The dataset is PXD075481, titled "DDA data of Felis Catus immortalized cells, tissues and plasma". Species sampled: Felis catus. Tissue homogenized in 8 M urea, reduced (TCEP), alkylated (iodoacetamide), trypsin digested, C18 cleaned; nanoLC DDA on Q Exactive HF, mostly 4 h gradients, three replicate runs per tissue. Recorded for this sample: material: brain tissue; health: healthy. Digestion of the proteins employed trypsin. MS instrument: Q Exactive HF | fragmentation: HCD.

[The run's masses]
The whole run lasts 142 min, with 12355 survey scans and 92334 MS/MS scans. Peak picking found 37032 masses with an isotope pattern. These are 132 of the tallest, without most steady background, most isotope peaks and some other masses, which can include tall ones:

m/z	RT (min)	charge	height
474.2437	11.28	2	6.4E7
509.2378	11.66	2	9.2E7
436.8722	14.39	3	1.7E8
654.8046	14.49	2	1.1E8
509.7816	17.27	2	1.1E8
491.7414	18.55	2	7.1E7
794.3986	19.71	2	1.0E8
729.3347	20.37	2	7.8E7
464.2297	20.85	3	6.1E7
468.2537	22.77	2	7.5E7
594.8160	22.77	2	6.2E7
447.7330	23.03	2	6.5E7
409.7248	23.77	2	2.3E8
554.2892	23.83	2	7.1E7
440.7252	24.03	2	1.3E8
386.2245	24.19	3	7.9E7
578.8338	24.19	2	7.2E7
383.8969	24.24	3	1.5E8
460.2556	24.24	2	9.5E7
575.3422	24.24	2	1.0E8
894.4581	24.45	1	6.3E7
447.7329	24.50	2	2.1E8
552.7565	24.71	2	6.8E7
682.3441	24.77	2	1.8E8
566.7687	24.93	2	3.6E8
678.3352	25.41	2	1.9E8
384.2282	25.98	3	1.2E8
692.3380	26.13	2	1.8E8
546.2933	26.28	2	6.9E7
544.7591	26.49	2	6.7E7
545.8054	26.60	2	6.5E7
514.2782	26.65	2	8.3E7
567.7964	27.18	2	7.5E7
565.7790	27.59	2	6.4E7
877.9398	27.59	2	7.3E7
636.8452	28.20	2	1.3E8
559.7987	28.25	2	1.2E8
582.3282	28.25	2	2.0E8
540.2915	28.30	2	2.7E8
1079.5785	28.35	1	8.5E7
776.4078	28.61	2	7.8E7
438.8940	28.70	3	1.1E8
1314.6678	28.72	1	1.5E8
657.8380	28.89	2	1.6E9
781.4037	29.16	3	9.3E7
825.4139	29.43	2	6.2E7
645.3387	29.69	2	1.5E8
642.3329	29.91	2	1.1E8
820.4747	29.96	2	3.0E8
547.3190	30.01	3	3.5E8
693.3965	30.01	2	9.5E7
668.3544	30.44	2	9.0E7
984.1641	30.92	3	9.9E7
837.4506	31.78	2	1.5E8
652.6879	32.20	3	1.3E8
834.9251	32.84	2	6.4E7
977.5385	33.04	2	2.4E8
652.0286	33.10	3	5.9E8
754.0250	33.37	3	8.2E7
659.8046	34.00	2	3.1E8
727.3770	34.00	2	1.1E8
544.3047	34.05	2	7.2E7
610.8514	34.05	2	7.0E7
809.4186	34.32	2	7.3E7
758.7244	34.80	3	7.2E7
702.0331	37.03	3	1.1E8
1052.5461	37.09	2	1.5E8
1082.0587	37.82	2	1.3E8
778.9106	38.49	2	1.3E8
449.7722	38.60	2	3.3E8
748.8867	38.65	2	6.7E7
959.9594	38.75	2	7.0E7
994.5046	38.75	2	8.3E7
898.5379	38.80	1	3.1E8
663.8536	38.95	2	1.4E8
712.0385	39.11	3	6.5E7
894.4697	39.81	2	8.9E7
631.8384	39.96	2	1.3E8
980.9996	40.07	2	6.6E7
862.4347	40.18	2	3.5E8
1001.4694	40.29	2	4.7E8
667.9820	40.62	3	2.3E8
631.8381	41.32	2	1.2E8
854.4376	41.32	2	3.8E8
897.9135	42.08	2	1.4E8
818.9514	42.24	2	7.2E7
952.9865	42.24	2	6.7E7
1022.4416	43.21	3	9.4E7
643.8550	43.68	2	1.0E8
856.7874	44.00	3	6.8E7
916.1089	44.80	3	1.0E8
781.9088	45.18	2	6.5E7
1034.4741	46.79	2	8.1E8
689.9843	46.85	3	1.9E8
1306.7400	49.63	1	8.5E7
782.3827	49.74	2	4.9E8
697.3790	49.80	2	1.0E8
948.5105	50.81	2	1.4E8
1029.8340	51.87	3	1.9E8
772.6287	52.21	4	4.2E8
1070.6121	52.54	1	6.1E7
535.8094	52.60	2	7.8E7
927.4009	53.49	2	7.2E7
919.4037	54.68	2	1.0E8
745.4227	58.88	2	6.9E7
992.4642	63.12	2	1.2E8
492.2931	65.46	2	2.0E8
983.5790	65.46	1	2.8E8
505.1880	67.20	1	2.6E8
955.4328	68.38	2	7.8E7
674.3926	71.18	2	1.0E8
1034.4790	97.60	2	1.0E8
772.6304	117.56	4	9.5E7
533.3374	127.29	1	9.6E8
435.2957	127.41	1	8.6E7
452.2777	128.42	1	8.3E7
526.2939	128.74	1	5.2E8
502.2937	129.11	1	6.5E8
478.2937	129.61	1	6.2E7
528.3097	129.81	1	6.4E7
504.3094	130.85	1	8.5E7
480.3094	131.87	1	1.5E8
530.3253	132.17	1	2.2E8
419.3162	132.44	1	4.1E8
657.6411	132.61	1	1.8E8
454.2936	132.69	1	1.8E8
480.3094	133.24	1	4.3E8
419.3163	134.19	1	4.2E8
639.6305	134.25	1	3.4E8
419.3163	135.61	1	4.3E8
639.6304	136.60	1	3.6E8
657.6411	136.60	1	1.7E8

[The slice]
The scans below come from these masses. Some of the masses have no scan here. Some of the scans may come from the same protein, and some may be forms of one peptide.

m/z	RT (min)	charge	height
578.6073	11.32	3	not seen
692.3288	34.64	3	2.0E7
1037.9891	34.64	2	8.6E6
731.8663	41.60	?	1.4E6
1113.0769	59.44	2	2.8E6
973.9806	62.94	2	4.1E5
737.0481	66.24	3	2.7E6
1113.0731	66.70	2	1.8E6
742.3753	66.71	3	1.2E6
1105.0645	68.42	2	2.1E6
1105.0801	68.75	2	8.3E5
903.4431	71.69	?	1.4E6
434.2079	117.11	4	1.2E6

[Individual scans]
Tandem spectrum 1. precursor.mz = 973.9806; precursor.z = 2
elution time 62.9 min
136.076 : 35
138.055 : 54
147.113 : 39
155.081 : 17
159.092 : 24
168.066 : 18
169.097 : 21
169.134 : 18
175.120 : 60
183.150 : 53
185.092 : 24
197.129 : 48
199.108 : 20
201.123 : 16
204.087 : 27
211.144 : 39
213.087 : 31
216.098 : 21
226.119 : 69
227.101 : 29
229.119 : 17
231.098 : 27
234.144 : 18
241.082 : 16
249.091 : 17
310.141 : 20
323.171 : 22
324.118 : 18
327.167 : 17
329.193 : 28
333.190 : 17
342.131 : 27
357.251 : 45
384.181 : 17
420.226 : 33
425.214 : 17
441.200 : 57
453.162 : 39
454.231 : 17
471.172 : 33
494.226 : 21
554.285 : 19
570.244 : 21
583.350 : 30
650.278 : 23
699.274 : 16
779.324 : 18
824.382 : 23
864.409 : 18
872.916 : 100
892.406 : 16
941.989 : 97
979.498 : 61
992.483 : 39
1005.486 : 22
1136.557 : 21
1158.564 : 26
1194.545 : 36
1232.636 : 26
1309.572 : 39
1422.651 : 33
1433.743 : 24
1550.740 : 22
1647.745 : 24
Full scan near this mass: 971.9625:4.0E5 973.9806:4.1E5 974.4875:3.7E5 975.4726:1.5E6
Likeliest peptide: TTPPQLDSDGTYFVYSR 90%
From: a variant or close relative of IgG constant region (A0A291NHF4)
Matched peaks: Y immonium = 136.076, y1 = 175.120, b2-H2O = 185.092, int PPQ = 323.171, y3 = 425.214, int PQLD = 454.231, y14++ = 824.382, y15-NH3++ = 864.409, y15++ = 872.916, y8 = 992.483, y10 = 1194.545, y11 = 1309.572, y12 = 1422.651, y13 = 1550.740, y14 = 1647.745

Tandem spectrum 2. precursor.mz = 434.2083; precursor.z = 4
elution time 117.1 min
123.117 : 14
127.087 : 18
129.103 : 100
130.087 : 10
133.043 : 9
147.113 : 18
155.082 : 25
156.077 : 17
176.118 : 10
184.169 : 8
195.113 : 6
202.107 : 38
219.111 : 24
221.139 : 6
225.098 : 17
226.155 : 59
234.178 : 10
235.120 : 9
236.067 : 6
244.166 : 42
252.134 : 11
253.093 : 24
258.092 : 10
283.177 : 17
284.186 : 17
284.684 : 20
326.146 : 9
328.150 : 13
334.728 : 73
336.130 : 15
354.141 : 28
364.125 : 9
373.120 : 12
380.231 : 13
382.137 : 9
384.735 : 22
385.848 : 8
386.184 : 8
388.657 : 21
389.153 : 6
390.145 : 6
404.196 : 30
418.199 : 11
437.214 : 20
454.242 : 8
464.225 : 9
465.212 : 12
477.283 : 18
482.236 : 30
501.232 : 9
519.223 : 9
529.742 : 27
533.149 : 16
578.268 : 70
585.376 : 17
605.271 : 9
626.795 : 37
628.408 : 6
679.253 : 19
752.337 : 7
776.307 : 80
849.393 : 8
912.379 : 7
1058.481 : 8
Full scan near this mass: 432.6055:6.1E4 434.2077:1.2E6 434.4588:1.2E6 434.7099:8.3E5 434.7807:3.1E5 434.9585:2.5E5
Likeliest peptide: KTDHPPGPKPC(+57.02)DC(+57.02)PK 99%
From: IgG constant region (A0A291NHF4)
Matched peaks: y1-H2O = 129.103, y1-NH3 = 130.087, C(cam) immonium = 133.043, y1 = 147.113, y2-H2O = 226.155, y2 = 244.166, int PPG = 252.134, int GPK = 283.177, b3-NH3 = 328.150, int TDH-H2O = 336.130, int TDH = 354.141, int PC(+57.02)D = 373.120, int PGPK = 380.231, y10+++ = 385.848, y3-H2O = 386.184, y6++ = 388.657, y3 = 404.196, y11+++ = 418.199, a4 = 454.242, b4-H2O = 464.225, b4-NH3 = 465.212, int PPGPK = 477.283, b4 = 482.236, y8++ = 501.232, y4 = 519.223, y9++ = 529.742, int PC(+57.02)DC(+57.02) = 533.149, y10++ = 578.268, y11++ = 626.795, y5 = 679.253, y6 = 776.307, y9 = 1058.481

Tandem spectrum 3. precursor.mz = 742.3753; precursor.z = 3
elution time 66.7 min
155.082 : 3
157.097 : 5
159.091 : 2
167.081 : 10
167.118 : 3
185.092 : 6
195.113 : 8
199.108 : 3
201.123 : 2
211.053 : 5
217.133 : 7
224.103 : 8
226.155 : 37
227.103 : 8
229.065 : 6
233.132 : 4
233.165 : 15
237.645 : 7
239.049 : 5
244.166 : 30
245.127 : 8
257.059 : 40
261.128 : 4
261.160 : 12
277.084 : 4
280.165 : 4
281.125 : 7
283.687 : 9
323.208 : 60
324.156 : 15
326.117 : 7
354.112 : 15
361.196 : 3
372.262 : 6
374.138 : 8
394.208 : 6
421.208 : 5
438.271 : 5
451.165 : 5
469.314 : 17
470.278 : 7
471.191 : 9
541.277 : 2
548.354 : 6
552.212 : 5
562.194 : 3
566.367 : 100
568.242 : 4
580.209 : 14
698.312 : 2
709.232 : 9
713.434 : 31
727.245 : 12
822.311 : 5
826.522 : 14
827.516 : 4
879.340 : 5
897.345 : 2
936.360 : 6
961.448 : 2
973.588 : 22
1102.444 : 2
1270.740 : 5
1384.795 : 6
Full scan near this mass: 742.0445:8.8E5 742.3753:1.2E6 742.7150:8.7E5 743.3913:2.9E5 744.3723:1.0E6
Likeliest peptide: C(+57.02)PPPEM(+15.99)LGGPSIFIFPPKPK 90%
From: IgG constant region (A0A291NHF4)
Matched peaks: y2-H2O = 226.155, y2 = 244.166, y5++ = 283.687, int PPK = 323.208, int PPE = 324.156, y3 = 372.262, int PEM(+15.99) = 374.138, int PPPE = 421.208, y4 = 469.314, int FPPK = 470.278, int PPEM(+15.99) = 471.191, y5 = 566.367, int PPPEM(+15.99) = 568.242, y6 = 713.434, y7 = 826.522, y8 = 973.588, y13 = 1384.795

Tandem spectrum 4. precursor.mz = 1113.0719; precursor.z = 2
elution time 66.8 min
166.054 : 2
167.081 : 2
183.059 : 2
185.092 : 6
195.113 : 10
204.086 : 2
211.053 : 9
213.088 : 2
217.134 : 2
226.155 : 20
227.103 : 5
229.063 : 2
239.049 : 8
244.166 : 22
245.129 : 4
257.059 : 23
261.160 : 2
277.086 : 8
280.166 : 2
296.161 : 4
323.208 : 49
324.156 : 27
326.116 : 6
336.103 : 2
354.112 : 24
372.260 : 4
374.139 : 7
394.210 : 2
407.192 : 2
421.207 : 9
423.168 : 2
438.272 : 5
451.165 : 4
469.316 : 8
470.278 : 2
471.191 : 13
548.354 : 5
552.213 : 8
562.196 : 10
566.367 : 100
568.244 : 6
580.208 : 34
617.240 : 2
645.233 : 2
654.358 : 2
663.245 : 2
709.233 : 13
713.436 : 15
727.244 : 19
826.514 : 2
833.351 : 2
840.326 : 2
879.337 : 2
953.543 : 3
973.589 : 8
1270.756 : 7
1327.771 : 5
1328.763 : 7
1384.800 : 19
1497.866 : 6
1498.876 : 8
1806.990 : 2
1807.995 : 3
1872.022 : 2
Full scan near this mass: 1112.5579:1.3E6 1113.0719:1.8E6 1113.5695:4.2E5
Same neutral mass as scan 3, at another charge and at about the same time. Recurring here: that scan's y2, y3, y4, y5, y6, y7, y8 and y13.
Likeliest peptide: C(+57.02)PPPEM(+15.99)LGGPSIFIFPPKPK 98%
From: IgG constant region (A0A291NHF4)
Matched peaks: y2-H2O = 226.155, y2 = 244.166, int PPK = 323.208, int PPE = 324.156, y3 = 372.260, int PEM(+15.99) = 374.139, int PPPE = 421.207, y4 = 469.316, int FPPK = 470.278, int PPEM(+15.99) = 471.191, y5 = 566.367, int PPPEM(+15.99) = 568.244, y6 = 713.436, y7 = 826.514, y8 = 973.589, y11 = 1270.756, y12 = 1327.771, y12 iso1 = 1328.763, y13 = 1384.800

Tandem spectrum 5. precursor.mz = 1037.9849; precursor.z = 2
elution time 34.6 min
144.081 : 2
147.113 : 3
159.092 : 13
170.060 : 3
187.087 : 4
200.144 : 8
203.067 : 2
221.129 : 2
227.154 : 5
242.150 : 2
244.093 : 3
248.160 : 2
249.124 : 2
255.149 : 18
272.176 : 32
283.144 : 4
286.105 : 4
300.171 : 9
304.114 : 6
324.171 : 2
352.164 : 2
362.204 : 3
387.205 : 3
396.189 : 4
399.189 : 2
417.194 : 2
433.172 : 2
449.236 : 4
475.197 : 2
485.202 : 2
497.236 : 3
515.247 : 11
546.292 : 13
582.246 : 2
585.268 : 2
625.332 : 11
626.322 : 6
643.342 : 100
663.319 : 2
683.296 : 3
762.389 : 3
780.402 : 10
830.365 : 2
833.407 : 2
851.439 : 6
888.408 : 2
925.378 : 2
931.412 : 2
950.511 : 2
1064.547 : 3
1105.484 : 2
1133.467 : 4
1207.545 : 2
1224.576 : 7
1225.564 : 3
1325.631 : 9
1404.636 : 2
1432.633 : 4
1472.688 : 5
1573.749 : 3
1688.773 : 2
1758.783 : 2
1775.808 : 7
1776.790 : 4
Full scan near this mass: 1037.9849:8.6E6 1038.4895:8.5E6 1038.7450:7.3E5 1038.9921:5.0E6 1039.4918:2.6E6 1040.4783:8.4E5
Likeliest peptide: WLSDTFTC(+57.02)NVAHPPSNTK 99%
From: IgG constant region (A0A291NHF4)
Matched peaks: y1 = 147.113, W immonium = 159.092, int SD = 203.067, int TF-CO = 221.129, y2 = 248.160, int TF = 249.124, a2 = 272.176, int SDT-H2O = 286.105, b2 = 300.171, int SDT = 304.114, y3 = 362.204, b3 = 387.205, int PPSN = 396.189, y4 = 449.236, int TC(+57.02)NV = 475.197, int PPSNT = 497.236, y5 = 546.292, b5-H2O = 585.268, y6-H2O = 625.332, y6-NH3 = 626.322, y6 = 643.342, y12++ = 663.319, y7-H2O = 762.389, y7 = 780.402, y8 = 851.439, y16++ = 888.408, y9 = 950.511, y10 = 1064.547, y11-NH3 = 1207.545, y11 = 1224.576, y12 = 1325.631, a12 = 1404.636, b12 = 1432.633, y13 = 1472.688, y14 = 1573.749, y15 = 1688.773, y16-NH3 = 1758.783, y16 = 1775.808

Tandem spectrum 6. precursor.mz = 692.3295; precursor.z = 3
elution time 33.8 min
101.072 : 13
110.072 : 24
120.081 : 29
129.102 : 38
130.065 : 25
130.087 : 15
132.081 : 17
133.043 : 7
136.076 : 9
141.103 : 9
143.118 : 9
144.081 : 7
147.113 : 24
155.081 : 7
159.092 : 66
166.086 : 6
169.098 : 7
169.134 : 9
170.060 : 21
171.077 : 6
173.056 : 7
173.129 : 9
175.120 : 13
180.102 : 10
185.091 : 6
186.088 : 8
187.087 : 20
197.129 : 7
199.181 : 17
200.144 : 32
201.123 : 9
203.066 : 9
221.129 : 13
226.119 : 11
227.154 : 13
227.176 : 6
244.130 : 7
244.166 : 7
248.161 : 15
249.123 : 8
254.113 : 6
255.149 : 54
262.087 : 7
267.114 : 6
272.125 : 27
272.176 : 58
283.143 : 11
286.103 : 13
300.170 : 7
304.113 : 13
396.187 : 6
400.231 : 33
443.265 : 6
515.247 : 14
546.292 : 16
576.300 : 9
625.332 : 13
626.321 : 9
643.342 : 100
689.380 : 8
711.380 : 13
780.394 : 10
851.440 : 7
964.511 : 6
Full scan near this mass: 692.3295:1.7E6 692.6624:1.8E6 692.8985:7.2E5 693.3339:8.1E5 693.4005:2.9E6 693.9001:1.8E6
The same neutral mass as scan 5, in a different charge state. The peaks in common include scan 5's b2, y1, y2, y5, y6, y7 and y8.
Likeliest peptide: WLSDTFTC(+57.02)NVAHPPSNTK 90%
From: IgG constant region (A0A291NHF4)
Matched peaks: H immonium = 110.072, F immonium = 120.081, y1-H2O = 129.102, y1-NH3 = 130.087, C(cam) immonium = 133.043, y1 = 147.113, W immonium = 159.092, y2 = 248.161, a2 = 272.176, int SDT-H2O = 286.103, b2 = 300.170, int SDT = 304.113, int PPSN = 396.187, y5 = 546.292, y6-H2O = 625.332, y6-NH3 = 626.321, y6 = 643.342, y7 = 780.394, y8 = 851.440
Probable second peptide in the scan: DGVM(+15.99)FQIEQATK/2 at m/z 691.83, with b2 = 173.056, b3 = 272.125, y5 = 576.300, y6 = 689.380, y8 = 964.511

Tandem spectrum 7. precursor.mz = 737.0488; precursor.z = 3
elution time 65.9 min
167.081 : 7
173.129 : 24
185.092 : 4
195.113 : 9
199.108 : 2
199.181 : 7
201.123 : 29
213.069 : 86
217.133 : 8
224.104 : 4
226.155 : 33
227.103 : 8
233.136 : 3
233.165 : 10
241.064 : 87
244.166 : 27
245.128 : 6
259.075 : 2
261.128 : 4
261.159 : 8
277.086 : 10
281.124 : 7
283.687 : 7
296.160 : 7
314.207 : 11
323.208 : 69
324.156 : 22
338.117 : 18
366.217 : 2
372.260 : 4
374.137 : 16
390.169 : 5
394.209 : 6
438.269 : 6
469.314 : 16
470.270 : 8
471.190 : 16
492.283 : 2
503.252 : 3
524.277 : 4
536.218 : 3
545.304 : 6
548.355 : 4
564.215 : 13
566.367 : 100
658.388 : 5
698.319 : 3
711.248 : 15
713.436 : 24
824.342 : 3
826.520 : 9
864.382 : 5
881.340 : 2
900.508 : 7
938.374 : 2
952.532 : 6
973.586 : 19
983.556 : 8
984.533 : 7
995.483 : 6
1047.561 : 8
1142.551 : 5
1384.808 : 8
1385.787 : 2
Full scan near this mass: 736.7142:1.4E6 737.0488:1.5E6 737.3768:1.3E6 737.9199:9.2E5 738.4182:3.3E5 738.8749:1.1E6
Compared with scan 3, the neutral mass is about 15.98 Da lighter. Recurring here: scan 3's y3, y4, y5, y5++, y6, y7, y8 and y13.
Likeliest peptide: C(+57.02)PPPEMLGGPSIFIFPPKPK 90%
From: IgG constant region (A0A291NHF4)
Matched peaks: y2-H2O = 226.155, y2 = 244.166, y5++ = 283.687, int PPK = 323.208, int PPE = 324.156, y3 = 372.260, y4 = 469.314, y5 = 566.367, y6 = 713.436, y7 = 826.520, b8-H2O = 864.382, y8 = 973.586, y13 = 1384.808

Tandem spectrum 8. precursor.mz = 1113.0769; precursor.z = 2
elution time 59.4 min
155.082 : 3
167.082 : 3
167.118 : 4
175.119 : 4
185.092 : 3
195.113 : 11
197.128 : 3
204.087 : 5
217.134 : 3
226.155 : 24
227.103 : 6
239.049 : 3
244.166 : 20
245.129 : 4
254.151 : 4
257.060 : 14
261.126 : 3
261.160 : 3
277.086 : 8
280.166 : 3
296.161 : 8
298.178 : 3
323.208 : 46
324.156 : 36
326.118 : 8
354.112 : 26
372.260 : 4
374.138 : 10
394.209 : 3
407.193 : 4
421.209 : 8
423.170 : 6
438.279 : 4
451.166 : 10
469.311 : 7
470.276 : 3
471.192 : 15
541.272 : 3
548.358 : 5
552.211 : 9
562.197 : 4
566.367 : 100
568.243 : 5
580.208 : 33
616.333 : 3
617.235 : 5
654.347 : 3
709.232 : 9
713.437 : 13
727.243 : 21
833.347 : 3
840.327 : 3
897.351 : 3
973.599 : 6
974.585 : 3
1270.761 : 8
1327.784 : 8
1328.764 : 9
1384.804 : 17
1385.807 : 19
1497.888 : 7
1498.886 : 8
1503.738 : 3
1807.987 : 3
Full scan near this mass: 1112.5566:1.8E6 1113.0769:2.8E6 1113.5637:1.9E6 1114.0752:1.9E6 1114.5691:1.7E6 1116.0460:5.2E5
Same precursor as scan 4, but 7 min earlier. The peaks in common include scan 4's y3, y4, y5, y6, y8, y11, y12 and y13.
Likeliest peptide: C(+57.02)PPPEM(+15.99)LGGPSIFIFPPKPK 98%
From: IgG constant region (A0A291NHF4)
Matched peaks: y2-H2O = 226.155, y2 = 244.166, int PSI-H2O = 280.166, int PSI = 298.178, int PPK = 323.208, int PPE = 324.156, y3 = 372.260, int PEM(+15.99) = 374.138, int PPPE = 421.209, y4 = 469.311, int FPPK = 470.276, int PPEM(+15.99) = 471.192, y5 = 566.367, int PPPEM(+15.99) = 568.243, y6 = 713.437, y8 = 973.599, y11 = 1270.761, y12 = 1327.784, y13 = 1384.804, y13 iso1 = 1385.807, y14 = 1497.888, y14 iso1 = 1498.886

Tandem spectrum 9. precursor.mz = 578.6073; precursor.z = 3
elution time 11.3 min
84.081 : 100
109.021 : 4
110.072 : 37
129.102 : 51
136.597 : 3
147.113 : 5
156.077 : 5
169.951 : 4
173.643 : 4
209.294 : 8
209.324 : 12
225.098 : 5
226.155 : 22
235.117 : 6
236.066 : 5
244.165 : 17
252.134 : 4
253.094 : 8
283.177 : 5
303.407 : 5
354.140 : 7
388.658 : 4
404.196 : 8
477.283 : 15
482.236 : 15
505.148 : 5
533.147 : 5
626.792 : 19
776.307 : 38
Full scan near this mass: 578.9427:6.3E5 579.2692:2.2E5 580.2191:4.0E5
Same neutral mass as scan 2, in a different charge state, but 106 min earlier. The peaks in common include that scan's b4, y1, y2, y3, y6, y6++ and y11++.
Likeliest peptide: KTDHPPGPKPC(+57.02)DC(+57.02)PK 90%
From: IgG constant region (A0A291NHF4)
Matched peaks: K-NH3 immonium = 84.081, H immonium = 110.072, y1-H2O = 129.102, y1 = 147.113, y2-H2O = 226.155, y2 = 244.165, int PPG = 252.134, int GPK = 283.177, int TDH = 354.140, y6++ = 388.658, y3 = 404.196, int PPGPK = 477.283, b4 = 482.236, int PC(+57.02)DC(+57.02) = 533.147, y11++ = 626.792, y6 = 776.307

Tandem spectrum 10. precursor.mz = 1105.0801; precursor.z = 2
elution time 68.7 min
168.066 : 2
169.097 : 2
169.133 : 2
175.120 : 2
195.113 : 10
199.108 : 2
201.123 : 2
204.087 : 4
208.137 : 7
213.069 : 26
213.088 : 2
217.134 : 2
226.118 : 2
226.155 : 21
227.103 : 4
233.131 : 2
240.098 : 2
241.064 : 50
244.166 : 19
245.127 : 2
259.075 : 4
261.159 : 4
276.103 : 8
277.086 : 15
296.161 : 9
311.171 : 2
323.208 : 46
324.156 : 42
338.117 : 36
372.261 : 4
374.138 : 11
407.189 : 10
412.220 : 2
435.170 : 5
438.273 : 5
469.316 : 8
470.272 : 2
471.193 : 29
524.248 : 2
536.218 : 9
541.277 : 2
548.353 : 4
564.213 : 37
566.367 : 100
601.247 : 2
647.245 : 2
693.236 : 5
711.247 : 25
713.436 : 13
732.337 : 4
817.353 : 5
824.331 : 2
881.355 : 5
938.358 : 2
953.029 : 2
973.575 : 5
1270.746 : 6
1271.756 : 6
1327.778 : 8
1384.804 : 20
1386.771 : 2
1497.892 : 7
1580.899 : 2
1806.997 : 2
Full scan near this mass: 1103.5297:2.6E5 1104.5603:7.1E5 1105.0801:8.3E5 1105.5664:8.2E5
The same neutral mass as scan 7, in a different charge state, but 3 min later. Recurring here: that scan's y2, y3, y4, y5, y6 and y13.
Likeliest peptide: C(+57.02)PPPEMLGGPSIFIFPPKPK 99%
From: IgG constant region (A0A291NHF4)
Matched peaks: y2-H2O = 226.155, y2 = 244.166, int PPK = 323.208, int PPE = 324.156, y3 = 372.261, y4 = 469.316, y5 = 566.367, y6 = 713.436, y11 = 1270.746, y11 iso1 = 1271.756, y12 = 1327.778, y13 = 1384.804, y14 = 1497.892

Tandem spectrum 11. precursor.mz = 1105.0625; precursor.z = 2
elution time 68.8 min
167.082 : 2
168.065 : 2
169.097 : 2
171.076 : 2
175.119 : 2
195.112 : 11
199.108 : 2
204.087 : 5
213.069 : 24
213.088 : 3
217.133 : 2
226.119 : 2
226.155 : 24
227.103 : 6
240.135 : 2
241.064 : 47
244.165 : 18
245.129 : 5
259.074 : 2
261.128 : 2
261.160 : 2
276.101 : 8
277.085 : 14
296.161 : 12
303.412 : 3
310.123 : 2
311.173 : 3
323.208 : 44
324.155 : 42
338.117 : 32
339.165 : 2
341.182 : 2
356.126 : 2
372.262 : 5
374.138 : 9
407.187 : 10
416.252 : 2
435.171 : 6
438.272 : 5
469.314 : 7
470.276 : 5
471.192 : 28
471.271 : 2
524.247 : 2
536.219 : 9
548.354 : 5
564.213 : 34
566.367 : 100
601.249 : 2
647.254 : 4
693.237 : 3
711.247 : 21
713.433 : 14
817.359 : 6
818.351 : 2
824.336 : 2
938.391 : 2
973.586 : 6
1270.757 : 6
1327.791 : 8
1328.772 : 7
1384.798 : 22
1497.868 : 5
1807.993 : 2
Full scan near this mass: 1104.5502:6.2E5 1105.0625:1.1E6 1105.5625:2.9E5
Same neutral mass as scan 7, at another charge, but 3 min later. The peaks in common include scan 7's y2, y3, y4, y5, y6, y8 and y13.
Likeliest peptide: C(+57.02)PPPEMLGGPSIFIFPPKPK 90%
From: IgG constant region (A0A291NHF4)
Matched peaks: y2-H2O = 226.155, y2 = 244.165, int PPK = 323.208, int PPE = 324.155, y3 = 372.262, y4 = 469.314, int FPPK = 470.276, y5 = 566.367, y6 = 713.433, y8 = 973.586, y11 = 1270.757, y12 = 1327.791, y13 = 1384.798, y14 = 1497.868

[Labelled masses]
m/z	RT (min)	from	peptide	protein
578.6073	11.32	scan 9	KTDHPPGPKPC(+57.02)DC(+57.02)PK	IgG constant region (A0A291NHF4)
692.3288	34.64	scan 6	WLSDTFTC(+57.02)NVAHPPSNTK	IgG constant region (A0A291NHF4)
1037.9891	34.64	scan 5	WLSDTFTC(+57.02)NVAHPPSNTK	IgG constant region (A0A291NHF4)
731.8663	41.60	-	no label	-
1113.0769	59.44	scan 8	C(+57.02)PPPEM(+15.99)LGGPSIFIFPPKPK	IgG constant region (A0A291NHF4)
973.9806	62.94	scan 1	TTPPQLDSDGTYFVYSR	a variant or close relative of IgG constant region (A0A291NHF4)
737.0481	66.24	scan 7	C(+57.02)PPPEMLGGPSIFIFPPKPK	IgG constant region (A0A291NHF4)
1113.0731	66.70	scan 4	C(+57.02)PPPEM(+15.99)LGGPSIFIFPPKPK	IgG constant region (A0A291NHF4)
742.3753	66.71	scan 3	C(+57.02)PPPEM(+15.99)LGGPSIFIFPPKPK	IgG constant region (A0A291NHF4)
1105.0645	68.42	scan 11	C(+57.02)PPPEMLGGPSIFIFPPKPK	IgG constant region (A0A291NHF4)
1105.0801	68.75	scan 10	C(+57.02)PPPEMLGGPSIFIFPPKPK	IgG constant region (A0A291NHF4)
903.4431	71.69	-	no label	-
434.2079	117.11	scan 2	KTDHPPGPKPC(+57.02)DC(+57.02)PK	IgG constant region (A0A291NHF4)

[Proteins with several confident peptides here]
- Scans 1, 2, 3, 4, 5, 6, 7, 8, 9, 10 and 11: 4 peptides of IgG constant region (A0A291NHF4) or of its close relatives.